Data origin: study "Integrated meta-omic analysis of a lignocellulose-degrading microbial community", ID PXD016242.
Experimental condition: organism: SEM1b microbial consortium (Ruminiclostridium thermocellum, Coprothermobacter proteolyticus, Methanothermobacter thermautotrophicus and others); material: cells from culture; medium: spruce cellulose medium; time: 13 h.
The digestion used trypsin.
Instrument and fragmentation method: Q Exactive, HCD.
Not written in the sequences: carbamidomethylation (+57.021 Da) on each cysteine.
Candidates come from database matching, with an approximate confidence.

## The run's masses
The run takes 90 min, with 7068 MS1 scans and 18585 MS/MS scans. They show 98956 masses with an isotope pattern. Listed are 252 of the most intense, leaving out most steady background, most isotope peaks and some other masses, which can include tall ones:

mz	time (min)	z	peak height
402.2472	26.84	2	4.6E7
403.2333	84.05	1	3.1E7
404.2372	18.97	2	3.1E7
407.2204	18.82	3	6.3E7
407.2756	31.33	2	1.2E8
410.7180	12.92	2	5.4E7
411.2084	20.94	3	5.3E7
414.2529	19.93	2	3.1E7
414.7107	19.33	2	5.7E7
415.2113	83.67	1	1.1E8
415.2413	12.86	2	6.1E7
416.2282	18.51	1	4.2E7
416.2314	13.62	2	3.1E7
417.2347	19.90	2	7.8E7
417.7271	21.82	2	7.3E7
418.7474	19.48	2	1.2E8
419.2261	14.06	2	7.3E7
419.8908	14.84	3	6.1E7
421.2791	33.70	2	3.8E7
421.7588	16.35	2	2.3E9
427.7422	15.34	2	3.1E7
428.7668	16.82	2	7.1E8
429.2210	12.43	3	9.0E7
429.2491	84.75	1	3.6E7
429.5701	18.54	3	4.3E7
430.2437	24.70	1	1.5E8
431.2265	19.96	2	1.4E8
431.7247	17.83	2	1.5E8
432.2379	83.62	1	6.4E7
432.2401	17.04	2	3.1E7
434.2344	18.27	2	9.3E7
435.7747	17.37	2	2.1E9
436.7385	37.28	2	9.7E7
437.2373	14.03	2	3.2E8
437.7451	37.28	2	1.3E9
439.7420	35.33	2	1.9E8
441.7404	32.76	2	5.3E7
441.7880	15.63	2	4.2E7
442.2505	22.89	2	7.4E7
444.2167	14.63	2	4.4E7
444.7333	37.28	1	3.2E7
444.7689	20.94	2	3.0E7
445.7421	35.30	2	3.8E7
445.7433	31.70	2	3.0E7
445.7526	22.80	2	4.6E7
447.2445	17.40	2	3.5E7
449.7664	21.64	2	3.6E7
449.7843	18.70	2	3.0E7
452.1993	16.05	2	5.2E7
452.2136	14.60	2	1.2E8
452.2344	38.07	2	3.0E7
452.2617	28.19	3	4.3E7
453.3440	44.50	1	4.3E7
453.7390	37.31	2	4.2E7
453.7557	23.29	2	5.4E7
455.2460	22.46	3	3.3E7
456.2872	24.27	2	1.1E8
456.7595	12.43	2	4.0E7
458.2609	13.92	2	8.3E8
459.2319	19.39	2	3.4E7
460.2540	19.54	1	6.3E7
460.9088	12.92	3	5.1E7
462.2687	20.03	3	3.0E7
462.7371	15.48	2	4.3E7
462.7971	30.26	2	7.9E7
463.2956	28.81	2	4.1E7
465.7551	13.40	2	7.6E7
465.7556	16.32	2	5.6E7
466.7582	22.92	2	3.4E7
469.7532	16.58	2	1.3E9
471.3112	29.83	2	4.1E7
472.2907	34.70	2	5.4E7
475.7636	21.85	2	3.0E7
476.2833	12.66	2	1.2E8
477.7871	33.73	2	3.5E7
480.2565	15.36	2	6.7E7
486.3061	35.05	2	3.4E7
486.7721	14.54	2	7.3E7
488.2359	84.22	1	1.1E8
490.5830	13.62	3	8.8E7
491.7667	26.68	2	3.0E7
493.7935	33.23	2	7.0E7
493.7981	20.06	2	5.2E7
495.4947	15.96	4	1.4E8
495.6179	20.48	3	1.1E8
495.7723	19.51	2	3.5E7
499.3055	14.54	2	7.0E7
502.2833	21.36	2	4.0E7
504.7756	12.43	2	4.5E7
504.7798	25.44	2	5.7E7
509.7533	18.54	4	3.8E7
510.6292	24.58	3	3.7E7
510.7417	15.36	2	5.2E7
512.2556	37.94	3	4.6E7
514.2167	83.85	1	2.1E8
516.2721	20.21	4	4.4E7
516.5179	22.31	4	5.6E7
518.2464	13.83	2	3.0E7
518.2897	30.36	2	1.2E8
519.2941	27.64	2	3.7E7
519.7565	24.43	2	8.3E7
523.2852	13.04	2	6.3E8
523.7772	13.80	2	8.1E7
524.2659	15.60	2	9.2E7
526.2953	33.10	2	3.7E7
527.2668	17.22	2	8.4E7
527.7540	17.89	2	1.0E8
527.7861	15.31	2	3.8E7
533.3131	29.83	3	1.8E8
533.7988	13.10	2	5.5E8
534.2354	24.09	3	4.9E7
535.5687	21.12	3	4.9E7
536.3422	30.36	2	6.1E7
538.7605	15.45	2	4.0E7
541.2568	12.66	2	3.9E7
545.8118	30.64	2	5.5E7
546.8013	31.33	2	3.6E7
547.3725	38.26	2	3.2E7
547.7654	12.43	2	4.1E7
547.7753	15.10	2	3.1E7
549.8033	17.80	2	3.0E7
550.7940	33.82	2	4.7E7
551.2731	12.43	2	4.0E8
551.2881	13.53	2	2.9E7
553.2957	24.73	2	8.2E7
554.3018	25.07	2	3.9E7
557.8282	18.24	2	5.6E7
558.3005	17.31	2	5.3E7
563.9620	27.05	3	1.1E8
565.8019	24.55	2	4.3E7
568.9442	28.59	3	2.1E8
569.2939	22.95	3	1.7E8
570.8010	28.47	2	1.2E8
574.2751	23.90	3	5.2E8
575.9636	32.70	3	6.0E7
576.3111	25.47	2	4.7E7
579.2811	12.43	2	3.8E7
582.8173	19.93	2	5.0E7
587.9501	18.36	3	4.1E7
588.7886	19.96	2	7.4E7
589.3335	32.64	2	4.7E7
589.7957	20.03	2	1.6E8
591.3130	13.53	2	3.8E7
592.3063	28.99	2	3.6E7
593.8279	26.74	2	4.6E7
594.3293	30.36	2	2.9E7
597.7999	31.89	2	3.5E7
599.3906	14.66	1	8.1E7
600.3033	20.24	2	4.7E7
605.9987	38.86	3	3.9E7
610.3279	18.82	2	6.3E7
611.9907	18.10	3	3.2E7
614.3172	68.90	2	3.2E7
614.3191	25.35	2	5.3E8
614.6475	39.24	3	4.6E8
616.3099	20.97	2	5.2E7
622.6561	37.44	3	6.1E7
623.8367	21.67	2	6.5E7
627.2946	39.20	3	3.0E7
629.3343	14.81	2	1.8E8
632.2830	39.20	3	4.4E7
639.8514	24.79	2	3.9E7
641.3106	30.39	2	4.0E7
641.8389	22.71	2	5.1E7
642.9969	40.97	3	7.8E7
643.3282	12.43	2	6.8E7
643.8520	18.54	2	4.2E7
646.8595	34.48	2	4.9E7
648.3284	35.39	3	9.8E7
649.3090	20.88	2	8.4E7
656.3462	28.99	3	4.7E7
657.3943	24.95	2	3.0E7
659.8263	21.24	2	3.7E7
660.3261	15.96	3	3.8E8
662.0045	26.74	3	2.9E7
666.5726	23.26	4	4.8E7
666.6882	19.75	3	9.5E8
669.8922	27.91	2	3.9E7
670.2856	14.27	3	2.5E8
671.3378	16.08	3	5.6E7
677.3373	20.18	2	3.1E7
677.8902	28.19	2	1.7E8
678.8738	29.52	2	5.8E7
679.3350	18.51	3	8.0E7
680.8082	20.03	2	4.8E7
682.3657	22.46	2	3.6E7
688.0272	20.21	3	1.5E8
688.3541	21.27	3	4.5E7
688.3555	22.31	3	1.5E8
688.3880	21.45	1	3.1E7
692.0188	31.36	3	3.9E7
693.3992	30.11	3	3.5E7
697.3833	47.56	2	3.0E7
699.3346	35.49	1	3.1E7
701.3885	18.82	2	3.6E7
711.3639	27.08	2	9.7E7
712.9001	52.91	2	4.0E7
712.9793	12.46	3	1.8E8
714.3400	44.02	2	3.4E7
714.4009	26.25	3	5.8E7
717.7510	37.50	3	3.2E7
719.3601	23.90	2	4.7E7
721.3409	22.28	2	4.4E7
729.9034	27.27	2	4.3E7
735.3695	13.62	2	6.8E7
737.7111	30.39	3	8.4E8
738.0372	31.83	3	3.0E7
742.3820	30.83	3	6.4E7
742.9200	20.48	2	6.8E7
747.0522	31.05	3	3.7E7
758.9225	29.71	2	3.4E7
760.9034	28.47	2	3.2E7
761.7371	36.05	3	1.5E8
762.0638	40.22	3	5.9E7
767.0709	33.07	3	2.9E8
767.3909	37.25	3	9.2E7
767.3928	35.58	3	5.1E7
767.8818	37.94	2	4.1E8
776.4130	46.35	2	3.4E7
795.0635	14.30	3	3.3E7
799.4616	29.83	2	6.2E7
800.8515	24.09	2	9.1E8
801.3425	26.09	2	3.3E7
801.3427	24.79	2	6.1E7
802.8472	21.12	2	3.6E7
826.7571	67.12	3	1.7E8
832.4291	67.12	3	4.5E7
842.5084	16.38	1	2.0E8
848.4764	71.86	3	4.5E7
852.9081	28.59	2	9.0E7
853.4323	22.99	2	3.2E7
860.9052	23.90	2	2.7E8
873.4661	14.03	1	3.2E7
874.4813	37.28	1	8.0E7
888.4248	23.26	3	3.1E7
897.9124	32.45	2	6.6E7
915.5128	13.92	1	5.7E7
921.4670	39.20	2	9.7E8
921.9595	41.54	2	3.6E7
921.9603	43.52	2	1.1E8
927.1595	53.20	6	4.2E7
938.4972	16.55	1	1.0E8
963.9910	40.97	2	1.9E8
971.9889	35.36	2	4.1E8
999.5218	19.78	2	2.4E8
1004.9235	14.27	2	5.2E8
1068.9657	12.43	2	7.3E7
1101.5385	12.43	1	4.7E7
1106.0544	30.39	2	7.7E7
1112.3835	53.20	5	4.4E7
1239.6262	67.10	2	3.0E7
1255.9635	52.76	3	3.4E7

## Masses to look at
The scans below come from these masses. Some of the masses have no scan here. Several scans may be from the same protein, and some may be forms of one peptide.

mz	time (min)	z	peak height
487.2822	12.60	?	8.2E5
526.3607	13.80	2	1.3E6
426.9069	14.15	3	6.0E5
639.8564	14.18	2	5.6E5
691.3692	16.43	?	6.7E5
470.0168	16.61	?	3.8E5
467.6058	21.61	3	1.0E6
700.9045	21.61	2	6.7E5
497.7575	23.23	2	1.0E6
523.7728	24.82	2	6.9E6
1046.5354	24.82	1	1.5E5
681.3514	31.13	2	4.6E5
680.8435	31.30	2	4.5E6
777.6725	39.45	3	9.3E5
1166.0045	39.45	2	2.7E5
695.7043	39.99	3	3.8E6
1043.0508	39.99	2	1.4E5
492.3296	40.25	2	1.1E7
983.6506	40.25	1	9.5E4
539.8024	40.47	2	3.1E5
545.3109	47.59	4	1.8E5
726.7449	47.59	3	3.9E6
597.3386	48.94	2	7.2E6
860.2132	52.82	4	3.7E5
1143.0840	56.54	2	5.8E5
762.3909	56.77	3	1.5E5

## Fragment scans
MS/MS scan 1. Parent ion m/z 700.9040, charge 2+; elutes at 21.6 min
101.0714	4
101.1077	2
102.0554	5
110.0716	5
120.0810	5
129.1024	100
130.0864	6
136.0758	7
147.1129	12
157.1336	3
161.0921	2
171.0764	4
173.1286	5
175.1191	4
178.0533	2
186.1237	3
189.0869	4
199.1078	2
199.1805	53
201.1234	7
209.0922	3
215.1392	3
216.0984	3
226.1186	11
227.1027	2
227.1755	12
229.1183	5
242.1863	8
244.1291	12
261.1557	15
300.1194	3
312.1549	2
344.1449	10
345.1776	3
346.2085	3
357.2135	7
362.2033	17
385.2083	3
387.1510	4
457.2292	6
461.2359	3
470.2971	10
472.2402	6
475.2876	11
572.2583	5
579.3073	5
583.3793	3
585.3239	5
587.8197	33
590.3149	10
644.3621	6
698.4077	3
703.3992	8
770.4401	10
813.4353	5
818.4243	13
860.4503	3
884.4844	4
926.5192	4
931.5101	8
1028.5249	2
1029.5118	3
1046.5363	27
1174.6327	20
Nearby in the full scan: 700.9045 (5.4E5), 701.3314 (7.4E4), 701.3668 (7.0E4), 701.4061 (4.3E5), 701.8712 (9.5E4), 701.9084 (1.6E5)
Proposed peptides: {"IIKDIDIDITNK": "99%"}
From: Hypoxanthine phosphoribosyltransferase (Cthe_2254, A3DHM7, Acetivibrio thermocellus)
Assigned peaks: immonium K 101.1077 | y1-H2O 129.1024 | y1-NH3 130.0864 | y1 147.1129 | a2 199.1805 | int. DI-CO 201.1234 | int. IT 215.1392 | int. TN 216.0984 | b2 227.1755 | int. DI 229.1183 | int. IK 242.1863 | y2-NH3 244.1291 | y2 261.1557 | int. DID 344.1449 | y3-NH3 345.1776 | int. IKD 357.2135 | y3 362.2033 | int. DIDI 457.2292 | b4 470.2971 | int. KDID 472.2402 | y4 475.2876 | y10-NH3(2+) 579.3073 | b5 583.3793 | y10(2+) 587.8197 | y5 590.3149 | y11(2+) 644.3621 | b6 698.4077 | y6 703.3992 | y7 818.4243 | b8 926.5192 | y8 931.5101 | y9-H2O 1028.5249 | y9-NH3 1029.5118 | y9 1046.5363 | y10 1174.6327

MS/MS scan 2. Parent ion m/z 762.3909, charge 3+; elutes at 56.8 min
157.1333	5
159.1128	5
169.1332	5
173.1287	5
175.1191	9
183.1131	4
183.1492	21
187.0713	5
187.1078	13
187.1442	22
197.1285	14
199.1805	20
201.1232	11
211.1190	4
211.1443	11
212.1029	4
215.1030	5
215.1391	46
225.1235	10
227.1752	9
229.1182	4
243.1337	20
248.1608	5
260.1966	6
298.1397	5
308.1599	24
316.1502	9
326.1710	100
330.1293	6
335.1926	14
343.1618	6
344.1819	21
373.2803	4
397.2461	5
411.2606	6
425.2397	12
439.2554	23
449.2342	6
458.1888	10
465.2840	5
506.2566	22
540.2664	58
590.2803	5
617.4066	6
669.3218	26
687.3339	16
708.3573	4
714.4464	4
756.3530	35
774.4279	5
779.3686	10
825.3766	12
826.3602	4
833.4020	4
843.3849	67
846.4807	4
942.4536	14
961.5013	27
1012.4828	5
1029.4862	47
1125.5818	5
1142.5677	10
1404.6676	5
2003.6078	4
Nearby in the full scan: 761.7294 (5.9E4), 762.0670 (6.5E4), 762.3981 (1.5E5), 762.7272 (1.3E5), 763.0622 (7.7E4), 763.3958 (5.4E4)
Proposed peptides: {"EITIPIDVDFISVSSYGNSTK": "99%"}
From: Hypoxanthine phosphoribosyltransferase (Cthe_2254, A3DHM7, Acetivibrio thermocellus)
Assigned peaks: int. SV-CO 159.1128 | int. IS-CO 173.1287 | int. IS-H2O 183.1131 | int. IP-CO 183.1492 | int. SV 187.1078 | int. IS 201.1232 | int. IP 211.1443 | int. DV 215.1030 | a2 215.1391 | y4(2+) 225.1235 | int. ID 229.1182 | b2 243.1337 | y2 248.1608 | b3-H2O 326.1710 | int. DVD 330.1293 | y3 335.1926 | b3 344.1819 | int. PIDV 425.2397 | b4-H2O 439.2554 | y4 449.2342 | y5 506.2566 | int. PIDVD 540.2664 | y6 669.3218 | int. PIDVDF 687.3339 | y7 756.3530 | y8-H2O 825.3766 | y8-NH3 826.3602 | y8 843.3849 | y9 942.4536 | y10 1029.4862 | b10-H2O 1125.5818 | y11 1142.5677 | y13 1404.6676

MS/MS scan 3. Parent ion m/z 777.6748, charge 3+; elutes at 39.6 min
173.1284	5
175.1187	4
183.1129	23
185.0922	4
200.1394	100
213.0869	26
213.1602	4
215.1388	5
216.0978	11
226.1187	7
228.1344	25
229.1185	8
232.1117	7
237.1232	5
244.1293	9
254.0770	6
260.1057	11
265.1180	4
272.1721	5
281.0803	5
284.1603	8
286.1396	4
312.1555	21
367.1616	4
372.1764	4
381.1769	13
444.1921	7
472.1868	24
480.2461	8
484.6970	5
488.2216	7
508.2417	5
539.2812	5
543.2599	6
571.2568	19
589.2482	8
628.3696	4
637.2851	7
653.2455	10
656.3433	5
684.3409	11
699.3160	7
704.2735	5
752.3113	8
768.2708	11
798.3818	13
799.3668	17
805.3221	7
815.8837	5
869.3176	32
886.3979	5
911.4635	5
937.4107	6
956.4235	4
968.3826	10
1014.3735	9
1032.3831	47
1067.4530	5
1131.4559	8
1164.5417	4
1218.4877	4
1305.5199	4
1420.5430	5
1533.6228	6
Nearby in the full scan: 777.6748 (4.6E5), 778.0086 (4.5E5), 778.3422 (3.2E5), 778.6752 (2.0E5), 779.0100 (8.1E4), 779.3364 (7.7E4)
Proposed peptides: {"NLPDVCVLDSSVYTDKEDM(+15.99)D": "99%"}
From: Hypoxanthine phosphoribosyltransferase (Cthe_2254, A3DHM7, Acetivibrio thermocellus)
Assigned peaks: int. PD-CO 185.0922 | a2 200.1394 | int. PD 213.0869 | int. VL 213.1602 | b2 228.1344 | int. LD 229.1185 | int. VC-CO 232.1117 | int. YT-CO 237.1232 | int. DK 244.1293 | int. VC 260.1057 | int. YT 265.1180 | y2 281.0803 | int. PDV 312.1555 | int. PDVC 472.1868 | int. YTDK 508.2417 | b5 539.2812 | int. PDVCV 571.2568 | y5-CH4SO 589.2482 | y5 653.2455 | int. PDVCVL 684.3409 | b6 699.3160 | y6-CH4SO 704.2735 | y6 768.2708 | b7 798.3818 | y7-CH4SO 805.3221 | y7 869.3176 | b8 911.4635 | y16-H2O(2+) 937.4107 | y8-CH4SO 968.3826 | y8-H2O 1014.3735 | y8 1032.3831 | y9-CH4SO 1067.4530 | y9 1131.4559 | y10 1218.4877 | y11 1305.5199 | y12 1420.5430 | y13 1533.6228

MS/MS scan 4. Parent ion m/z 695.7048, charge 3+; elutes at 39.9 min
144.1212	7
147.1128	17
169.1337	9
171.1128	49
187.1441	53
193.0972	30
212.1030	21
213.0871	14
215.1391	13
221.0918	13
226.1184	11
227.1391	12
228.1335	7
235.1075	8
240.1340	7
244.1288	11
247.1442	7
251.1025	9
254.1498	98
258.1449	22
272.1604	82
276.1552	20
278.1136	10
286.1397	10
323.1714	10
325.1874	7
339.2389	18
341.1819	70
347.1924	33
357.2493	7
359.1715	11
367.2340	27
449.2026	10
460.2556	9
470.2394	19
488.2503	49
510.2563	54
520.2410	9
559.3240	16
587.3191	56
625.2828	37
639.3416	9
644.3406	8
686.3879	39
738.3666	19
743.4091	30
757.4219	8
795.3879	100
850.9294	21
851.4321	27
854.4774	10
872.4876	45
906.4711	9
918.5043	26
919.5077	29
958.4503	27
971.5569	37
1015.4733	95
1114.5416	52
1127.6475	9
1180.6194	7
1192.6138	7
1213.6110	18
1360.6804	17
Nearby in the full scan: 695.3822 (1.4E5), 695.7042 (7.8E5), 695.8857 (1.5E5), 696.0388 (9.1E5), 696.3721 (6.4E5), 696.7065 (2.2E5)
Proposed peptides: {"GITIPDKFVVGYGLDYAEK": "99%"}
From: Hypoxanthine phosphoribosyltransferase (Cthe_2254, A3DHM7, Acetivibrio thermocellus)
Assigned peaks: y1 147.1128 | b2 171.1128 | int. IT-CO 187.1441 | int. GY-CO 193.0972 | int. PD 213.0871 | int. IT 215.1391 | int. GY 221.0918 | int. YA 235.1075 | int. DK 244.1288 | int. FV 247.1442 | b3-H2O 254.1498 | y2-H2O 258.1449 | b3 272.1604 | y2 276.1552 | int. GYG 278.1136 | int. GLD 286.1397 | int. PDK 341.1819 | y3 347.1924 | b4-H2O 367.2340 | int. YGLD 449.2026 | int. PDKF 488.2503 | y4 510.2563 | int. PDKFV 587.3191 | y5 625.2828 | int. PDKFVV 686.3879 | y6 738.3666 | y7 795.3879 | y15(2+) 850.9294 | y15(2+) isotope 851.4321 | b8-H2O 854.4774 | b8 872.4876 | y8 958.4503 | b9 971.5569 | y9 1015.4733 | y10 1114.5416 | b11 1127.6475 | y11 1213.6110 | y12 1360.6804

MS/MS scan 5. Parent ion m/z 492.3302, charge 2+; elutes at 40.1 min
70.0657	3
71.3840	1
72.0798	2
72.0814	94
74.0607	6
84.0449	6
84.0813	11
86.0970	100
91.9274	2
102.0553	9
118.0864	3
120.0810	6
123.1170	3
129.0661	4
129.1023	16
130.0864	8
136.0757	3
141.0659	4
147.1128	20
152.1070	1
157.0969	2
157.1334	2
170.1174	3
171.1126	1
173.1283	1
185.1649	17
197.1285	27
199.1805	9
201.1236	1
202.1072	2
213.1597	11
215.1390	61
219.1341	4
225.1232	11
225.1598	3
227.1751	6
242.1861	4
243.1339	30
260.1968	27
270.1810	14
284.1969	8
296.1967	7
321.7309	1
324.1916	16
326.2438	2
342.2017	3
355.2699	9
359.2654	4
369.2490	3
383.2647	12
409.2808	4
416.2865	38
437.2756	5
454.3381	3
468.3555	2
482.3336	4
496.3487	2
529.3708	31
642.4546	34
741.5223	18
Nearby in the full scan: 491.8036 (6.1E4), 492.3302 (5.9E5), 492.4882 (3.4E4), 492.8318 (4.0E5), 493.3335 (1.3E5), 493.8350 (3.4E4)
Proposed peptides: {"ELVLIGVLK": "99%"}
From: Hypoxanthine phosphoribosyltransferase (Cthe_2254, A3DHM7, Acetivibrio thermocellus)
Assigned peaks: immonium V 72.0814 | immonium E-H2O 84.0449 | immonium K-NH3 84.0813 | immonium L/I 86.0970 | a1 102.0553 | y1-H2O 129.1023 | y1-NH3 130.0864 | y1 147.1128 | int. GV 157.0969 | int. IG 171.1126 | int. LV-CO 185.1649 | int. LI-CO 199.1805 | int. LV 213.1597 | a2 215.1390 | b2-H2O 225.1232 | int. LI 227.1751 | y2-H2O 242.1861 | b2 243.1339 | y2 260.1968 | int. IGV 270.1810 | int. LIG 284.1969 | y6(2+) 321.7309 | b3-H2O 324.1916 | int. LVL 326.2438 | b3 342.2017 | y3 359.2654 | int. VLIG 383.2647 | y4 416.2865 | b4-H2O 437.2756 | y5 529.3708 | y6 642.4546 | y7 741.5223

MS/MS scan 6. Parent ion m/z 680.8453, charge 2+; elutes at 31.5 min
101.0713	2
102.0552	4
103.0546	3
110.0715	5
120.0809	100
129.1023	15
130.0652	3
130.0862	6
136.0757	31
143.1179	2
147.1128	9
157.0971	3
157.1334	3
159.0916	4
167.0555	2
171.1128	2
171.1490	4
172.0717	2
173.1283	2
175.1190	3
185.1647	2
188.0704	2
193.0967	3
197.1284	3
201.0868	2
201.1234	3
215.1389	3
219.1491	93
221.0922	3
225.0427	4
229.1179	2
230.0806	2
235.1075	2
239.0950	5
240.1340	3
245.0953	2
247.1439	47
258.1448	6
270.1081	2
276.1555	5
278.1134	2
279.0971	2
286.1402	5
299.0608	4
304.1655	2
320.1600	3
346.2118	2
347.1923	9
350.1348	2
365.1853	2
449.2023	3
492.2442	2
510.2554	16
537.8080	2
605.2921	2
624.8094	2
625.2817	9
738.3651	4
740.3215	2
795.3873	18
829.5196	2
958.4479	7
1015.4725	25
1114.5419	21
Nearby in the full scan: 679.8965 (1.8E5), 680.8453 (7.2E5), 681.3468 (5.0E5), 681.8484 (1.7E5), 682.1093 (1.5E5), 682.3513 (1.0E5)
Relative to scan 4, this peptide measures about 724.42 Da lighter. Recurring here: scan 4's y3, y4, y5, y6, y7, y8, y9 and y10. Shifted by that mass: that scan's b9 to 247.1439 (b2 here).
Proposed peptides: {"FVVGYGLDYAEK": "99%"}
From: Hypoxanthine phosphoribosyltransferase (Cthe_2254, A3DHM7, Acetivibrio thermocellus)
Assigned peaks: immonium E 102.0552 | immonium F 120.0809 | y1-H2O 129.1023 | y1-NH3 130.0862 | immonium Y 136.0757 | int. GL-CO 143.1179 | y1 147.1128 | int. VG 157.0971 | int. GL 171.1128 | int. GY-CO 193.0967 | int. AE 201.0868 | int. LD-CO 201.1234 | a2 219.1491 | int. GY 221.0922 | int. LD 229.1179 | int. YA 235.1075 | b2 247.1439 | y2-H2O 258.1448 | y2 276.1555 | int. GYG 278.1134 | int. DY 279.0971 | int. GLD 286.1402 | int. VGY 320.1600 | b3 346.2118 | y3 347.1923 | int. DYA 350.1348 | int. YGLD 449.2023 | y4-H2O 492.2442 | y4 510.2554 | y5 625.2817 | y6 738.3651 | y7 795.3873 | y8 958.4479 | y9 1015.4725 | y10 1114.5419

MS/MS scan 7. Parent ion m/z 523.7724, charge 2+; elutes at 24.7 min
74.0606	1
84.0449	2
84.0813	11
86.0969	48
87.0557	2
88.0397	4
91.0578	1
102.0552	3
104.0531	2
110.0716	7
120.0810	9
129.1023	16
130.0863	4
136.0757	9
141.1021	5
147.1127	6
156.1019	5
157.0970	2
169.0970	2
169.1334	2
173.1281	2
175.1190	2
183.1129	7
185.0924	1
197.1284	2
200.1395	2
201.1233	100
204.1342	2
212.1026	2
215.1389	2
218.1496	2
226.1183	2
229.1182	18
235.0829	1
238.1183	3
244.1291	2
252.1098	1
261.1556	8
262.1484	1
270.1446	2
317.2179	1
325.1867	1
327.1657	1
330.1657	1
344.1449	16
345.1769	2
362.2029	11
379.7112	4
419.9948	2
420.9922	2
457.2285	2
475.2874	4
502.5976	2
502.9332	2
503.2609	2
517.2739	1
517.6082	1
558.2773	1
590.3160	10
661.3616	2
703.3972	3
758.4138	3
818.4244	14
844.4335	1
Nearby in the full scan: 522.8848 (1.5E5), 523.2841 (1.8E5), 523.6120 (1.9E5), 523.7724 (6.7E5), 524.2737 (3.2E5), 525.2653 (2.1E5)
Relative to scan 1, this peptide measures about 354.26 Da lighter. The peaks in common include scan 1's y1, y2, y3, y4, y5, y6 and y7. Shifted by that mass: that scan's b5 to 229.1182 (b2 here), b6 to 344.1449 (b3 here).
Proposed peptides: {"DIDIDITNK": "99%"}
From: Hypoxanthine phosphoribosyltransferase (Cthe_2254, A3DHM7, Acetivibrio thermocellus)
Assigned peaks: immonium T 74.0606 | immonium K-NH3 84.0813 | immonium L/I 86.0969 | immonium N 87.0557 | a1 88.0397 | y1-H2O 129.1023 | y1-NH3 130.0863 | y1 147.1127 | int. IT-H2O 197.1284 | a2 201.1233 | int. IT 215.1389 | b2 229.1182 | y2-NH3 244.1291 | y2 261.1556 | int. DIT 330.1657 | b3 344.1449 | y3-NH3 345.1769 | y3 362.2029 | b4 457.2285 | y4 475.2874 | y5 590.3160 | y6 703.3972 | y7 818.4244

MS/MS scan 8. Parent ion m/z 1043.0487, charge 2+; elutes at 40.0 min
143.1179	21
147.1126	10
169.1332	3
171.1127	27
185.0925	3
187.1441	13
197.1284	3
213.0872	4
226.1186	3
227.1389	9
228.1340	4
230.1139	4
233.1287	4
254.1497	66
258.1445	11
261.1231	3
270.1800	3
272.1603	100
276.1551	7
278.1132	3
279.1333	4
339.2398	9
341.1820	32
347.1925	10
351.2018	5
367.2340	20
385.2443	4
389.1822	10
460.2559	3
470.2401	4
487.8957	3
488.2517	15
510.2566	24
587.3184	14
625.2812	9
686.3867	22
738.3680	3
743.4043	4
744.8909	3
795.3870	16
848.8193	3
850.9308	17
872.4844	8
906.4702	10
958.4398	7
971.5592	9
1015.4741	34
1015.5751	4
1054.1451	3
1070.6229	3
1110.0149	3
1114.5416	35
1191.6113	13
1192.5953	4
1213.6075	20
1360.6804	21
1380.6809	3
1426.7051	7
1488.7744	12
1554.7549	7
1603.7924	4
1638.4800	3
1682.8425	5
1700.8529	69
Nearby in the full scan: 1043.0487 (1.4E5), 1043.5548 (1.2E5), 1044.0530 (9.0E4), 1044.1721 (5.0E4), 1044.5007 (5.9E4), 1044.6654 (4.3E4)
The same neutral mass as scan 4, at another charge and at about the same time. Recurring here: scan 4's y5, y6, y7, y9, y10, y11, y12 and y15(2+).
Proposed peptides: {"GITIPDKFVVGYGLDYAEK": "99%"}
From: Hypoxanthine phosphoribosyltransferase (Cthe_2254, A3DHM7, Acetivibrio thermocellus)
Assigned peaks: a2 143.1179 | y1 147.1126 | b2 171.1127 | int. PD-CO 185.0925 | int. PD 213.0872 | b3-H2O 254.1497 | y2-H2O 258.1445 | b3 272.1603 | y2 276.1551 | int. GYG 278.1132 | int. PDK 341.1820 | y3 347.1925 | b4-H2O 367.2340 | b4 385.2443 | int. PDKF 488.2517 | y4 510.2566 | int. PDKFV 587.3184 | y5 625.2812 | int. PDKFVV 686.3867 | y6 738.3680 | y13(2+) 744.8909 | y7 795.3870 | y15(2+) 850.9308 | b8 872.4844 | b9 971.5592 | y9 1015.4741 | b10 1070.6229 | y10 1114.5416 | y11 1213.6075 | y12 1360.6804 | y13 1488.7744 | y14 1603.7924 | y15-H2O 1682.8425 | y15 1700.8529

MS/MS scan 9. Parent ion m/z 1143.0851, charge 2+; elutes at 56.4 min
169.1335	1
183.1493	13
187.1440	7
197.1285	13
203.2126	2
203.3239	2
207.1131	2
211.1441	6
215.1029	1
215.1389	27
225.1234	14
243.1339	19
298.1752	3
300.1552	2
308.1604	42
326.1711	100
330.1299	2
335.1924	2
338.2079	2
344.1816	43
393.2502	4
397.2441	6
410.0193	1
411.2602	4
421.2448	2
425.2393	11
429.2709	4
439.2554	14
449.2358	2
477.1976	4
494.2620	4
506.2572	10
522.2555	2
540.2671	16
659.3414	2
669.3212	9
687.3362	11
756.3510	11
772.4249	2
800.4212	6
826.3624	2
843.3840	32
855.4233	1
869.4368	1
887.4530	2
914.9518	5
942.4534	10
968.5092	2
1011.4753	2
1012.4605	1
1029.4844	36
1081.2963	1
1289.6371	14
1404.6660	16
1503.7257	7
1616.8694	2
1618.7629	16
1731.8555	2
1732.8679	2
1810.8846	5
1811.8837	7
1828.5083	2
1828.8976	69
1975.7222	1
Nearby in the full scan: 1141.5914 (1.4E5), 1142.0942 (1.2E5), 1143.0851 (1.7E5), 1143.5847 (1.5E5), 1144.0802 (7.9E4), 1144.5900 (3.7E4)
Same neutral mass as scan 2, in a different charge state and at about the same time. Shared peaks include that scan's y4, y5, y6, y7, y8, y9, y10 and y13.
Proposed peptides: {"EITIPIDVDFISVSSYGNSTK": "99%"}
From: Hypoxanthine phosphoribosyltransferase (Cthe_2254, A3DHM7, Acetivibrio thermocellus)
Assigned peaks: int. IP-CO 183.1493 | int. IP 211.1441 | int. DV 215.1029 | a2 215.1389 | b2-H2O 225.1234 | b2 243.1339 | b3-H2O 326.1711 | int. DVD 330.1299 | y3 335.1924 | b3 344.1816 | int. PIDV 425.2393 | b4-H2O 439.2554 | y4 449.2358 | int. DVDF 477.1976 | y5 506.2572 | int. PIDVD 540.2671 | y6 669.3212 | int. PIDVDF 687.3362 | y7 756.3510 | y8-NH3 826.3624 | y8 843.3840 | y17(2+) 914.9518 | y9 942.4534 | y10-H2O 1011.4753 | y10-NH3 1012.4605 | y10 1029.4844 | y12 1289.6371 | y13 1404.6660 | y14 1503.7257 | y15 1618.7629 | y16 1731.8555 | y16 isotope 1732.8679 | y17-H2O 1810.8846 | y17-NH3 1811.8837 | y17 1828.8976

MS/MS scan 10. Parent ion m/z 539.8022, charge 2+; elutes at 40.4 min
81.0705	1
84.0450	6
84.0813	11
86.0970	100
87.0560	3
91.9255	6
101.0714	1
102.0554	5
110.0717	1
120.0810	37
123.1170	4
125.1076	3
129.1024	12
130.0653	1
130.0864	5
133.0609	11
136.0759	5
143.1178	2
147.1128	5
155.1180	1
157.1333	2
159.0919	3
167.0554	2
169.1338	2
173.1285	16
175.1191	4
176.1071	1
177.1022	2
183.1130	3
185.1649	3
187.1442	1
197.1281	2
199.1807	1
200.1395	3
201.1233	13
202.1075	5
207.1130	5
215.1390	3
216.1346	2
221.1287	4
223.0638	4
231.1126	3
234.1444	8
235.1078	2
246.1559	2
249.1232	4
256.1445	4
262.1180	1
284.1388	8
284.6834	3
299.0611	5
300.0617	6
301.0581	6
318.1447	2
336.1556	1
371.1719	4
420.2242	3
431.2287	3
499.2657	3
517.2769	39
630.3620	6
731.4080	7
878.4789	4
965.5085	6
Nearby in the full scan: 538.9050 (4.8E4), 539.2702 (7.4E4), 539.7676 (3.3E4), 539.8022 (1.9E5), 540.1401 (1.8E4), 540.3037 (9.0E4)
Proposed peptides: {"LSFTIPWSK": "99%"}
From: [Ribosomal protein bS18]-alanine N-acetyltransferase (Cthe_1774, A3DGB6, Acetivibrio thermocellus)
Assigned peaks: immonium K-NH3 84.0813 | immonium L/I 86.0970 | immonium F 120.0810 | y1-H2O 129.1024 | y1-NH3 130.0864 | y1 147.1128 | immonium W 159.0919 | a2 173.1285 | b2-H2O 183.1130 | int. TI-CO 187.1442 | int. TI-H2O 197.1281 | b2 201.1233 | int. SF-CO 207.1130 | int. TI 215.1390 | y2-H2O 216.1346 | int. FT-CO 221.1287 | int. FT-H2O 231.1126 | y2 234.1444 | int. SF 235.1078 | int. FT 249.1232 | int. PW-CO 256.1445 | int. PW 284.1388 | int. SFT-H2O 318.1447 | int. SFT 336.1556 | int. PWS 371.1719 | y3 420.2242 | b4-H2O 431.2287 | y4-H2O 499.2657 | y4 517.2769 | y5 630.3620 | y6 731.4080 | y7 878.4789 | y8 965.5085

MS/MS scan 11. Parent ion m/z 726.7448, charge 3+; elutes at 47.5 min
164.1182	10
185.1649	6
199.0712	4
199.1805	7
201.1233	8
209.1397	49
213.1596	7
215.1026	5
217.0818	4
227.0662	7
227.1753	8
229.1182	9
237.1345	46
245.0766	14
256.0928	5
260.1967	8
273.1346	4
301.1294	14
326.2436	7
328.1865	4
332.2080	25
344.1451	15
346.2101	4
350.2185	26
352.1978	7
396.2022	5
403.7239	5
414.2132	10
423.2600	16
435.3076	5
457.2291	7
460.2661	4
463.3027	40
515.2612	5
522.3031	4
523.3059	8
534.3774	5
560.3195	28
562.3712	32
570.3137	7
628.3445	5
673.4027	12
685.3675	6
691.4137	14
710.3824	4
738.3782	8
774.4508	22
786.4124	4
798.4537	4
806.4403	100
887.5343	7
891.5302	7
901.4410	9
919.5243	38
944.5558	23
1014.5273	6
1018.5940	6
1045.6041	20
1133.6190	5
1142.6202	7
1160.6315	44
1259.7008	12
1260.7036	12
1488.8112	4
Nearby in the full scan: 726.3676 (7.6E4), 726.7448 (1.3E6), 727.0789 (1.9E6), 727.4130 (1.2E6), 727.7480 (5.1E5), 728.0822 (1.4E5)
Proposed peptides: {"HVLIVEDLVDTGLTLHYLK": "99%"}
From: Hypoxanthine phosphoribosyltransferase (Cthe_2254, A3DHM7, Acetivibrio thermocellus)
Assigned peaks: int. VL-CO 185.1649 | int. DT-H2O 199.0712 | int. LI-CO 199.1805 | int. VE-CO 201.1233 | a2 209.1397 | int. VL 213.1596 | int. VD 215.1026 | int. DT 217.0818 | int. ED-H2O 227.0662 | int. LI 227.1753 | int. VE 229.1182 | b2 237.1345 | int. ED 245.0766 | y2 260.1967 | int. HY-CO 273.1346 | int. HY 301.1294 | int. VLI 326.2436 | int. DLV 328.1865 | b3-H2O 332.2080 | int. VED 344.1451 | b6(2+) 346.2101 | b3 350.2185 | int. TLH 352.1978 | b7(2+) 403.7239 | int. LHY 414.2132 | y3 423.2600 | a4 435.3076 | int. IVED 457.2291 | b8(2+) 460.2661 | b4 463.3027 | int. TLHY 515.2612 | y9(2+) 523.3059 | a5 534.3774 | y4 560.3195 | b5 562.3712 | y5 673.4027 | b6 691.4137 | y6 774.4508 | b7 806.4403 | y7 887.5343 | a8 891.5302 | b8 919.5243 | y8 944.5558 | b9 1018.5940 | y9 1045.6041 | b10 1133.6190 | y10-H2O 1142.6202 | y10 1160.6315 | y11 1259.7008 | y11 isotope 1260.7036

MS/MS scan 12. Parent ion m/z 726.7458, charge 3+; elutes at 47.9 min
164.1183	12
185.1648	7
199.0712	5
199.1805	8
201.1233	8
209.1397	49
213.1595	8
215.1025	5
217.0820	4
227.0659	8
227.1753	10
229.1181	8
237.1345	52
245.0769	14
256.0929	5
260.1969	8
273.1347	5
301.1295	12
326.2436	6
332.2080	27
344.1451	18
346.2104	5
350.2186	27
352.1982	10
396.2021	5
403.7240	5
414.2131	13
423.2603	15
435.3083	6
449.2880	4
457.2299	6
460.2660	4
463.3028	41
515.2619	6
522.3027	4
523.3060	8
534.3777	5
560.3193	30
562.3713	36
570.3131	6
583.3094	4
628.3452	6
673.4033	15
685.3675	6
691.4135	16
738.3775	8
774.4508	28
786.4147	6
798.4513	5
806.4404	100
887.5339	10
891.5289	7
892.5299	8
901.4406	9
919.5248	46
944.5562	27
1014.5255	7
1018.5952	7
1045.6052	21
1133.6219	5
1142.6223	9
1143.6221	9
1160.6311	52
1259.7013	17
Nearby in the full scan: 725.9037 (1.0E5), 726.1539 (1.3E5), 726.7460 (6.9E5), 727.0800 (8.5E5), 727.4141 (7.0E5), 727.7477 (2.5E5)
The same precursor as scan 11 and at about the same time. The peaks in common include scan 11's y5, y6, y7, y8, y9, y9(2+), y10 and y11.
Proposed peptides: {"HVLIVEDLVDTGLTLHYLK": "99%"}
From: Hypoxanthine phosphoribosyltransferase (Cthe_2254, A3DHM7, Acetivibrio thermocellus)
Assigned peaks: int. VL-CO 185.1648 | int. DT-H2O 199.0712 | int. LI-CO 199.1805 | int. VE-CO 201.1233 | a2 209.1397 | int. VL 213.1595 | int. VD 215.1025 | int. DT 217.0820 | int. ED-H2O 227.0659 | int. LI 227.1753 | int. VE 229.1181 | b2 237.1345 | int. ED 245.0769 | y2 260.1969 | int. HY-CO 273.1347 | int. HY 301.1295 | int. VLI 326.2436 | b3-H2O 332.2080 | int. VED 344.1451 | b6(2+) 346.2104 | b3 350.2186 | int. TLH 352.1982 | b7(2+) 403.7240 | int. LHY 414.2131 | y3 423.2603 | a4 435.3083 | int. IVED 457.2299 | b8(2+) 460.2660 | b4 463.3028 | int. TLHY 515.2619 | y9(2+) 523.3060 | a5 534.3777 | y4 560.3193 | b5 562.3713 | y5 673.4033 | b6 691.4135 | y6 774.4508 | b7 806.4404 | y7 887.5339 | a8 891.5289 | b8 919.5248 | y8 944.5562 | b9 1018.5952 | y9 1045.6052 | b10 1133.6219 | y10-H2O 1142.6223 | y10-H2O isotope 1143.6221 | y10 1160.6311 | y11 1259.7013

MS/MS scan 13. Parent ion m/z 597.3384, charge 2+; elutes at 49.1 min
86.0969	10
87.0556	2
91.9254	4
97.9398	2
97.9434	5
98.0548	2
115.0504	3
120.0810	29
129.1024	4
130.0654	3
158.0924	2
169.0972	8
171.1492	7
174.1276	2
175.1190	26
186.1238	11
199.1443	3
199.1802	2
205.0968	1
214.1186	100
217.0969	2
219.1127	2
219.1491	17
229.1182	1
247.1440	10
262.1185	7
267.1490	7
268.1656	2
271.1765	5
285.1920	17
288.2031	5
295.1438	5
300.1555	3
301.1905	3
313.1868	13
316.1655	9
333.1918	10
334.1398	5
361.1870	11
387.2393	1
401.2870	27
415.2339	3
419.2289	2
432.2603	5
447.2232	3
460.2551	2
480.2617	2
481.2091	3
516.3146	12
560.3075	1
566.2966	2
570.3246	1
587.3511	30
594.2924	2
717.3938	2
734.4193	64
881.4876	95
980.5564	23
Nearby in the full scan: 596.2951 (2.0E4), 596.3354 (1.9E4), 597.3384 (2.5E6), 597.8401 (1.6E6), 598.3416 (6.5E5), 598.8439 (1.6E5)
Proposed peptides: {"GGVVFFADLIR": "99%"}
From: Hypoxanthine phosphoribosyltransferase (Cthe_2254, A3DHM7, Acetivibrio thermocellus)
Assigned peaks: immonium L/I 86.0969 | a2 87.0556 | b2 115.0504 | immonium F 120.0810 | y1-NH3 158.0924 | int. VV-CO 171.1492 | y1 175.1190 | a3 186.1238 | int. VV 199.1443 | b3 214.1186 | int. FA 219.1127 | int. VF-CO 219.1491 | int. DL 229.1182 | int. VF 247.1440 | int. FF-CO 267.1490 | y2-NH3 271.1765 | a4 285.1920 | y2 288.2031 | int. FF 295.1438 | int. ADL 300.1555 | b4 313.1868 | int. FAD 334.1398 | y3 401.2870 | a5 432.2603 | int. FADL 447.2232 | b5 460.2551 | int. FFAD 481.2091 | y4 516.3146 | y10-NH3(2+) 560.3075 | y5-NH3 570.3246 | y5 587.3511 | y6-NH3 717.3938 | y6 734.4193 | y7 881.4876 | y8 980.5564

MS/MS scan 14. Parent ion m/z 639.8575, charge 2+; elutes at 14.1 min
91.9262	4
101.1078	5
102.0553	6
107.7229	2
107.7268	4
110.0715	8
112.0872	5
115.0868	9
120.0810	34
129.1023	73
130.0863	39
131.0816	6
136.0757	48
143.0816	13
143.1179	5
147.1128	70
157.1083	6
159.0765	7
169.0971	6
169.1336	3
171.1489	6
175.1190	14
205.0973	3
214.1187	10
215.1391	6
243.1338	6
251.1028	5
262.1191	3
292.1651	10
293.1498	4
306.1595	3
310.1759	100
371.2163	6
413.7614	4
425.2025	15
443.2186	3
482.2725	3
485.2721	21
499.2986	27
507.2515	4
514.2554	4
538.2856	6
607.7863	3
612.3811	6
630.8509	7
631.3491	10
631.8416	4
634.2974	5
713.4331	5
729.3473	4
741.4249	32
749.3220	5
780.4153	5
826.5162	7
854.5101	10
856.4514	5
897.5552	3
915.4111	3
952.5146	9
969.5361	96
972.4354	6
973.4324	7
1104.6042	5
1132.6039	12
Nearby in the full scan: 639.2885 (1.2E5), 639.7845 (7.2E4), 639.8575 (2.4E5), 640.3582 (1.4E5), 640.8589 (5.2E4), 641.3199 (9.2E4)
Proposed peptides: {"RKVDLEIDYK": "99%"}
From: Hypoxanthine phosphoribosyltransferase (Cthe_2254, A3DHM7, Acetivibrio thermocellus)
Assigned peaks: immonium K 101.1078 | immonium E 102.0553 | immonium R-NH3 112.0872 | y1-H2O 129.1023 | y1-NH3 130.0863 | immonium Y 136.0757 | y1 147.1128 | int. LE-CO 215.1391 | int. LE 243.1338 | y2-H2O 292.1651 | y2-NH3 293.1498 | y2 310.1759 | b6(2+) 371.2163 | y3 425.2025 | b4-NH3 482.2725 | b8(2+) 485.2721 | b4 499.2986 | y4 538.2856 | b5 612.3811 | precursor-H2O(2+) 630.8509 | precursor-NH3(2+) 631.3491 | a6 713.4331 | b6 741.4249 | y6 780.4153 | a7 826.5162 | b7 854.5101 | b8-NH3 952.5146 | b8 969.5361 | a9 1104.6042 | b9 1132.6039

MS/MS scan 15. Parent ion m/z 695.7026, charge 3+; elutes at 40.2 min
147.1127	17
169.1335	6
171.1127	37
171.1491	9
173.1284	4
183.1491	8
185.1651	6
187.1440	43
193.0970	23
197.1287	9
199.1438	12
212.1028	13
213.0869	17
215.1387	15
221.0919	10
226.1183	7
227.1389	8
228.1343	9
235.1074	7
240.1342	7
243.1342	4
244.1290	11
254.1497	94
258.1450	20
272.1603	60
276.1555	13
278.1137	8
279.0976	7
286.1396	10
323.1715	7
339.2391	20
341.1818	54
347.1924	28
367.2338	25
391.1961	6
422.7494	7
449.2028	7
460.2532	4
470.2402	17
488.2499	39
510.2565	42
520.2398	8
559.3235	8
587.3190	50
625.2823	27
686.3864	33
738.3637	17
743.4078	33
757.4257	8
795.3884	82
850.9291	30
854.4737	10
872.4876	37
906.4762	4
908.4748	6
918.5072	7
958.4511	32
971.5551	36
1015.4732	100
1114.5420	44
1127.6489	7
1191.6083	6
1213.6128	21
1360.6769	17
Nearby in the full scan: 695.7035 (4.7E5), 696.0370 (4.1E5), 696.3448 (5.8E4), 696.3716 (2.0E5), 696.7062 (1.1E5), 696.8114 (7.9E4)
Same neutral mass as scan 8, at another charge and at about the same time. The peaks in common include scan 8's y5, y6, y7, y9, y10, y11, y12 and y15(2+).
Proposed peptides: {"GITIPDKFVVGYGLDYAEK": "99%"}
From: Hypoxanthine phosphoribosyltransferase (Cthe_2254, A3DHM7, Acetivibrio thermocellus)
Assigned peaks: y1 147.1127 | b2 171.1127 | int. VV-CO 171.1491 | int. IT-CO 187.1440 | int. GY-CO 193.0970 | int. IT-H2O 197.1287 | int. VV 199.1438 | int. PD 213.0869 | int. IT 215.1387 | int. GY 221.0919 | int. YA 235.1074 | int. DK 244.1290 | b3-H2O 254.1497 | y2-H2O 258.1450 | b3 272.1603 | y2 276.1555 | int. GYG 278.1137 | int. DY 279.0976 | int. GLD 286.1396 | int. PDK 341.1818 | y3 347.1924 | b4-H2O 367.2338 | int. DKF 391.1961 | int. YGLD 449.2028 | int. PDKF 488.2499 | y4 510.2565 | int. PDKFV 587.3190 | y5 625.2823 | int. PDKFVV 686.3864 | y6 738.3637 | y7 795.3884 | y15(2+) 850.9291 | b8-H2O 854.4737 | b8 872.4876 | y8 958.4511 | b9 971.5551 | y9 1015.4732 | y10 1114.5420 | b11 1127.6489 | y11 1213.6128 | y12 1360.6769

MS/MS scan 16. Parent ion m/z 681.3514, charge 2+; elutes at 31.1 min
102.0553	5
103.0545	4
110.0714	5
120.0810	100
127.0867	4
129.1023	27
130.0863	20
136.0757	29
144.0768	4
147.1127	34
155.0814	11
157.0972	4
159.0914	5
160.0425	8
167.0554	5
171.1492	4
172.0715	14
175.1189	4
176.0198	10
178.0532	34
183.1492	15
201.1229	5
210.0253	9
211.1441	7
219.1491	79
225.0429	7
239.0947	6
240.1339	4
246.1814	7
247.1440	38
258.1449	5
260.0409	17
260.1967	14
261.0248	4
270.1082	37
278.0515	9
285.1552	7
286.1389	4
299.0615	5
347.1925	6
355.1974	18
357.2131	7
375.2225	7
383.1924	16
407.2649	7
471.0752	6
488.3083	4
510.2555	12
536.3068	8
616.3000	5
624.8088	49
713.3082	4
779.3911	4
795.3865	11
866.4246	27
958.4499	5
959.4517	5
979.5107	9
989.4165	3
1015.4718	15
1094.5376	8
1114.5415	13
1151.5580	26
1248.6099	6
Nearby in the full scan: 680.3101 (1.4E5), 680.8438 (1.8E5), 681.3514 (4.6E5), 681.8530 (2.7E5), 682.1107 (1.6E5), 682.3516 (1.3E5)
Proposed peptides: {"FVVGYGLDYAEK at M+1": "90%"}
From: Hypoxanthine phosphoribosyltransferase (Cthe_2254, A3DHM7, Acetivibrio thermocellus)
Assigned peaks: immonium E 102.0553 | immonium F 120.0810 | y1-H2O 129.1023 | y1-NH3 130.0863 | immonium Y 136.0757 | y1 147.1127 | int. VG 157.0972 | a2 219.1491 | b2 247.1440 | y2-H2O 258.1449 | int. GLD 286.1389 | y3 347.1925 | y4 510.2555 | y7 795.3865 | y8 958.4499 | y8 isotope 959.4517 | y9 1015.4718 | y10 1114.5415

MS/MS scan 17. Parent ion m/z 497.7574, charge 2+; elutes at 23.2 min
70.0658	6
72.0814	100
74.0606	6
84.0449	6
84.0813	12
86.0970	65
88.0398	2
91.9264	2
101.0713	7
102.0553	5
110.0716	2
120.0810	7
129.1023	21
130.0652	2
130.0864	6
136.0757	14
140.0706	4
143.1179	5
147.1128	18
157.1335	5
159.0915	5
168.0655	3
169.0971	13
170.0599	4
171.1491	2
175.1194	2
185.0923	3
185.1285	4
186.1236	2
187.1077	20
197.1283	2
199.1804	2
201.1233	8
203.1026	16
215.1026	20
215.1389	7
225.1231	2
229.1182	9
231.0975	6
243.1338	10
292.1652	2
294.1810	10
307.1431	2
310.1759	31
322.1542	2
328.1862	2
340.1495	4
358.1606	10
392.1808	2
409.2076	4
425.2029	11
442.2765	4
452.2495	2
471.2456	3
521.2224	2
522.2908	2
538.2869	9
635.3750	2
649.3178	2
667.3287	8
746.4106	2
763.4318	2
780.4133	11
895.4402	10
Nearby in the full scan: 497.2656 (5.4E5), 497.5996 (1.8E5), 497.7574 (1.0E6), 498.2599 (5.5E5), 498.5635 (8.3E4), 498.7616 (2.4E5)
Against scan 14, the neutral mass is about 284.20 Da lighter. Shared peaks include that scan's y1, y2, y3, y4 and y6. Shifted by that mass: scan 14's b4 to 215.1026 (b2 here), b5 to 328.1862 (b3 here).
Proposed peptides: {"VDLEIDYK": "99%"}
From: Hypoxanthine phosphoribosyltransferase (Cthe_2254, A3DHM7, Acetivibrio thermocellus)
Assigned peaks: immonium V 72.0814 | immonium E-H2O 84.0449 | immonium K-NH3 84.0813 | immonium L/I 86.0970 | immonium D 88.0398 | immonium E 102.0553 | y1-H2O 129.1023 | y1-NH3 130.0864 | immonium Y 136.0757 | y1 147.1128 | a2 187.1077 | int. DL-CO 201.1233 | b2 215.1026 | int. LE-CO 215.1389 | int. LE-H2O 225.1231 | int. DL 229.1182 | int. LE 243.1338 | y2-H2O 292.1652 | y2 310.1759 | b3 328.1862 | int. DLE-H2O 340.1495 | int. DLE 358.1606 | int. IDY 392.1808 | y3 425.2029 | int. DLEI 471.2456 | int. EIDY 521.2224 | y4 538.2869 | y5-H2O 649.3178 | y5 667.3287 | y6 780.4133 | y7 895.4402

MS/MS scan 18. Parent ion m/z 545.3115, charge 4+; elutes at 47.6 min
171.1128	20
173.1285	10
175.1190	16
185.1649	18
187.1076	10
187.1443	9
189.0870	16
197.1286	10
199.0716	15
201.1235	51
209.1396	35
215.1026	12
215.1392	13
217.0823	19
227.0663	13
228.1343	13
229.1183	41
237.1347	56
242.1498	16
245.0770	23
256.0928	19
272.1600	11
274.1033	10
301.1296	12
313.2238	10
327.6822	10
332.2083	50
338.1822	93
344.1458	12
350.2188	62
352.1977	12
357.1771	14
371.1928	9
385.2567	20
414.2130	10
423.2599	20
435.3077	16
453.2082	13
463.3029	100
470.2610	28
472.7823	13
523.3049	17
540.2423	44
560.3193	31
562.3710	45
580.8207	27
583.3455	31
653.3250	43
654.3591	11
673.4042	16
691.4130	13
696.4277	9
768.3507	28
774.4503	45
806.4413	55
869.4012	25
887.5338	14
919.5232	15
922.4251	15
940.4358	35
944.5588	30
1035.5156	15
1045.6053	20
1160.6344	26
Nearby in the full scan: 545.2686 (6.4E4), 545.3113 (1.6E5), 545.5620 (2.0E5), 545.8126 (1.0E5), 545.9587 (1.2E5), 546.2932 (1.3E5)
Same neutral mass as scan 12, in a different charge state and at about the same time. Shared peaks include scan 12's y4, y5, y6, y7, y8, y9, y9(2+) and y10.
Proposed peptides: {"HVLIVEDLVDTGLTLHYLK": "99%"}
From: Hypoxanthine phosphoribosyltransferase (Cthe_2254, A3DHM7, Acetivibrio thermocellus)
Assigned peaks: int. GL 171.1128 | int. VD-CO 187.1076 | int. LT-CO 187.1443 | int. DT-CO 189.0870 | int. LT-H2O 197.1286 | int. DT-H2O 199.0716 | int. VE-CO 201.1235 | a2 209.1396 | int. VD 215.1026 | int. LT 215.1392 | int. DT 217.0823 | int. ED-H2O 227.0663 | int. VE 229.1183 | b2 237.1347 | int. ED 245.0770 | int. DTG-H2O 256.0928 | int. TGL 272.1600 | int. DTG 274.1033 | int. HY 301.1296 | b3-H2O 332.2083 | int. VED 344.1458 | b3 350.2188 | int. TLH 352.1977 | int. LHY 414.2130 | y3 423.2599 | a4 435.3077 | b4 463.3029 | y8(2+) 472.7823 | y9(2+) 523.3049 | y4 560.3193 | b5 562.3710 | y10(2+) 580.8207 | y5 673.4042 | b6 691.4130 | y6 774.4503 | b7 806.4413 | y7 887.5338 | b8 919.5232 | y8 944.5588 | y9 1045.6053 | y10 1160.6344

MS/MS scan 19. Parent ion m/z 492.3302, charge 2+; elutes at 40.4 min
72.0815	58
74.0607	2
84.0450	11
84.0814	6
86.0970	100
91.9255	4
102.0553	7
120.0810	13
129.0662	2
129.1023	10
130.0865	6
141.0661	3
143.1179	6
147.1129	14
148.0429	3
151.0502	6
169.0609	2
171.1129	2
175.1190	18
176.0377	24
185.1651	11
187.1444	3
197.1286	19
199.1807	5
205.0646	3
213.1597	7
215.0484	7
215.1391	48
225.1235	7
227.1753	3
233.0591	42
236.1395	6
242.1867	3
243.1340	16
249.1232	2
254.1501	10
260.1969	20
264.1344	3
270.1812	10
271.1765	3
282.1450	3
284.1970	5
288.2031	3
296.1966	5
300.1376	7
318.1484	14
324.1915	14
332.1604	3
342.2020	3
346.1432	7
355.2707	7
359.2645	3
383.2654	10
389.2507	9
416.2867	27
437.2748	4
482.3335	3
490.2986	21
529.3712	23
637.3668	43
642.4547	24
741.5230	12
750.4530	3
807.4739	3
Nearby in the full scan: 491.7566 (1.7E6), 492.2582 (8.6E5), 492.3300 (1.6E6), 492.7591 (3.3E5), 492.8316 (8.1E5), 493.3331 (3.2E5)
Same precursor as scan 5 and at about the same time. Shared peaks include scan 5's b3, y1, y2, y3, y4, y5, y6 and y7.
Proposed peptides: {"ELVLIGVLK": "99%"}
From: Hypoxanthine phosphoribosyltransferase (Cthe_2254, A3DHM7, Acetivibrio thermocellus)
Assigned peaks: immonium V 72.0815 | immonium E-H2O 84.0450 | immonium K-NH3 84.0814 | immonium L/I 86.0970 | a1 102.0553 | y1-H2O 129.1023 | y1-NH3 130.0865 | int. IG-CO 143.1179 | y1 147.1129 | int. IG 171.1129 | int. LV-CO 185.1651 | int. LI-CO 199.1807 | int. LV 213.1597 | a2 215.1391 | b2-H2O 225.1235 | int. LI 227.1753 | y2-H2O 242.1867 | b2 243.1340 | y2 260.1969 | int. IGV 270.1812 | int. LIG 284.1970 | b3-H2O 324.1915 | b3 342.2020 | y3 359.2645 | int. VLIG 383.2654 | y4 416.2867 | b4-H2O 437.2748 | y5 529.3712 | y6 642.4547 | y7 741.5230

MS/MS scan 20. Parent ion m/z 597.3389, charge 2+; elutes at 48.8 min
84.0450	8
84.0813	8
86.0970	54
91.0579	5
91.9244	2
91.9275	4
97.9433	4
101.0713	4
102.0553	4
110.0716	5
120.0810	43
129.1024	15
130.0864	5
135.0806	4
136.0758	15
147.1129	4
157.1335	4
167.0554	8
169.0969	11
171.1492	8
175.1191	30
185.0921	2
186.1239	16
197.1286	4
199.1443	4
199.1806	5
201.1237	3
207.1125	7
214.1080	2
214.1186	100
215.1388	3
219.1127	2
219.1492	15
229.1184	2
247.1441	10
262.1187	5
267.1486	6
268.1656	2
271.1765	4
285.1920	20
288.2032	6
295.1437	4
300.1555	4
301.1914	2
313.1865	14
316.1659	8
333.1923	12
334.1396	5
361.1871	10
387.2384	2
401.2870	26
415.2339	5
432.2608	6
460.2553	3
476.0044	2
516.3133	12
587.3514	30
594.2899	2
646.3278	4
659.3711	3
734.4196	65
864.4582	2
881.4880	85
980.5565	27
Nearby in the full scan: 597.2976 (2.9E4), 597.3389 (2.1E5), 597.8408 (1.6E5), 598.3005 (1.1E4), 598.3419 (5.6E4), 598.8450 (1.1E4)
The same precursor as scan 13 and at about the same time. Shared peaks include scan 13's y1, y2, y3, y4, y5, y6, y7 and y8.
Proposed peptides: {"GGVVFFADLIR": "99%"}
From: Hypoxanthine phosphoribosyltransferase (Cthe_2254, A3DHM7, Acetivibrio thermocellus)
Assigned peaks: immonium L/I 86.0970 | immonium F 120.0810 | int. VV-CO 171.1492 | y1 175.1191 | a3 186.1239 | int. VV 199.1443 | int. DL-CO 201.1237 | b3 214.1186 | int. FA 219.1127 | int. VF-CO 219.1492 | int. DL 229.1184 | int. VF 247.1441 | int. FF-CO 267.1486 | y2-NH3 271.1765 | a4 285.1920 | y2 288.2032 | int. FF 295.1437 | int. ADL 300.1555 | b4 313.1865 | int. FAD 334.1396 | y3 401.2870 | a5 432.2608 | b5 460.2553 | y4 516.3133 | y5 587.3514 | y6 734.4196 | y7-NH3 864.4582 | y7 881.4880 | y8 980.5565

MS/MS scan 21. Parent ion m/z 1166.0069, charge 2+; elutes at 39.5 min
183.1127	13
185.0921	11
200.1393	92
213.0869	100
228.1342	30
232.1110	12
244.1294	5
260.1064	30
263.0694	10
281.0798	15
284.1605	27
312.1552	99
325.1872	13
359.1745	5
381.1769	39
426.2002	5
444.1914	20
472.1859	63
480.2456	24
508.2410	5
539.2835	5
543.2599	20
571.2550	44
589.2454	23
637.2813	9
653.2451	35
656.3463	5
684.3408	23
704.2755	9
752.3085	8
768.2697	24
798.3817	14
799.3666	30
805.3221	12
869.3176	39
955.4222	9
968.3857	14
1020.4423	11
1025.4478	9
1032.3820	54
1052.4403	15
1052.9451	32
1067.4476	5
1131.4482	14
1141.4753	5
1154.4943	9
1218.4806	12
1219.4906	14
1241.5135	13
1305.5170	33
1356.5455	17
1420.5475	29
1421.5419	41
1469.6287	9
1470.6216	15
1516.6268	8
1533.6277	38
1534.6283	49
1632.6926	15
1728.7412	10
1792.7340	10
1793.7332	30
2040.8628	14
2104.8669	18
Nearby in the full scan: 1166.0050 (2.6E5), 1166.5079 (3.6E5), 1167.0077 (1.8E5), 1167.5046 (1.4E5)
Same neutral mass as scan 3, at another charge and at about the same time. Shared peaks include that scan's y6, y7, y8, y9, y10, y11, y12 and y13.
Proposed peptides: {"NLPDVCVLDSSVYTDKEDM(+15.99)D": "99%"}
From: Hypoxanthine phosphoribosyltransferase (Cthe_2254, A3DHM7, Acetivibrio thermocellus)
Assigned peaks: a2 200.1393 | b2 228.1342 | y2-H2O 263.0694 | y2 281.0798 | int. PDV 312.1552 | b3 325.1872 | int. VCV 359.1745 | int. PDVC 472.1859 | int. YTDK 508.2410 | b5 539.2835 | int. PDVCV 571.2550 | y5-CH4SO 589.2454 | y5 653.2451 | int. PDVCVL 684.3408 | y6-CH4SO 704.2755 | y6 768.2697 | b7 798.3817 | y7-CH4SO 805.3221 | y7 869.3176 | y8-CH4SO 968.3857 | y18-CH4SO(2+) 1020.4423 | y8 1032.3820 | y18(2+) 1052.4403 | y18(2+) isotope 1052.9451 | y9-CH4SO 1067.4476 | y9 1131.4482 | y10 1218.4806 | y10 isotope 1219.4906 | y11-CH4SO 1241.5135 | y11 1305.5170 | y12-CH4SO 1356.5455 | y12 1420.5475 | y12 isotope 1421.5419 | y13-CH4SO 1469.6287 | y13-CH4SO isotope 1470.6216 | y13 1533.6277 | y13 isotope 1534.6283 | y14 1632.6926 | y15 1792.7340

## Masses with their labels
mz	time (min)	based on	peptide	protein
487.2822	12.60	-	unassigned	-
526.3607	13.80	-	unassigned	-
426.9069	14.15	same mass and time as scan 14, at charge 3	RKVDLEIDYK	Hypoxanthine phosphoribosyltransferase (A3DHM7)
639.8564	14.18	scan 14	RKVDLEIDYK	Hypoxanthine phosphoribosyltransferase (A3DHM7)
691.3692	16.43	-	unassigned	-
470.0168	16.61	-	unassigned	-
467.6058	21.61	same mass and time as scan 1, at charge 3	IIKDIDIDITNK	Hypoxanthine phosphoribosyltransferase (A3DHM7)
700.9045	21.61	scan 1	IIKDIDIDITNK	Hypoxanthine phosphoribosyltransferase (A3DHM7)
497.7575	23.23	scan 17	VDLEIDYK	Hypoxanthine phosphoribosyltransferase (A3DHM7)
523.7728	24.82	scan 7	DIDIDITNK	Hypoxanthine phosphoribosyltransferase (A3DHM7)
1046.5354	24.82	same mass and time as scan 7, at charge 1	DIDIDITNK	Hypoxanthine phosphoribosyltransferase (A3DHM7)
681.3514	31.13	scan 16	FVVGYGLDYAEK at M+1	Hypoxanthine phosphoribosyltransferase (A3DHM7)
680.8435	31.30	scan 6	FVVGYGLDYAEK	Hypoxanthine phosphoribosyltransferase (A3DHM7)
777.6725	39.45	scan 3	NLPDVCVLDSSVYTDKEDM(+15.99)D	Hypoxanthine phosphoribosyltransferase (A3DHM7)
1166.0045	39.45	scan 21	NLPDVCVLDSSVYTDKEDM(+15.99)D	Hypoxanthine phosphoribosyltransferase (A3DHM7)
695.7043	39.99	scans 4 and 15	GITIPDKFVVGYGLDYAEK	Hypoxanthine phosphoribosyltransferase (A3DHM7)
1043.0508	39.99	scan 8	GITIPDKFVVGYGLDYAEK	Hypoxanthine phosphoribosyltransferase (A3DHM7)
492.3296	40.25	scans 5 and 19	ELVLIGVLK	Hypoxanthine phosphoribosyltransferase (A3DHM7)
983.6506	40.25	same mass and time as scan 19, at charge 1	ELVLIGVLK	Hypoxanthine phosphoribosyltransferase (A3DHM7)
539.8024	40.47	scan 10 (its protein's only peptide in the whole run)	LSFTIPWSK	[Ribosomal protein bS18]-alanine N-acetyltransferase (A3DGB6) (rests on one peptide)
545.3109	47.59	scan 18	HVLIVEDLVDTGLTLHYLK	Hypoxanthine phosphoribosyltransferase (A3DHM7)
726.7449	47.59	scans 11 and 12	HVLIVEDLVDTGLTLHYLK	Hypoxanthine phosphoribosyltransferase (A3DHM7)
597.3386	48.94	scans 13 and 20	GGVVFFADLIR	Hypoxanthine phosphoribosyltransferase (A3DHM7)
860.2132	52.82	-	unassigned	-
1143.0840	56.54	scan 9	EITIPIDVDFISVSSYGNSTK	Hypoxanthine phosphoribosyltransferase (A3DHM7)
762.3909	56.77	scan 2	EITIPIDVDFISVSSYGNSTK	Hypoxanthine phosphoribosyltransferase (A3DHM7)

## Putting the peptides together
- Scans 1, 2, 3, 4, 5, 6, 7, 8, 9, 11, 12, 13, 14, 15, 16, 17, 18, 19, 20 and 21: 11 peptides of Hypoxanthine phosphoribosyltransferase (Cthe_2254, A3DHM7, Acetivibrio thermocellus). These scans cover residues 34-74, 81-111, 134-162 and 165-184 of its 184 residues.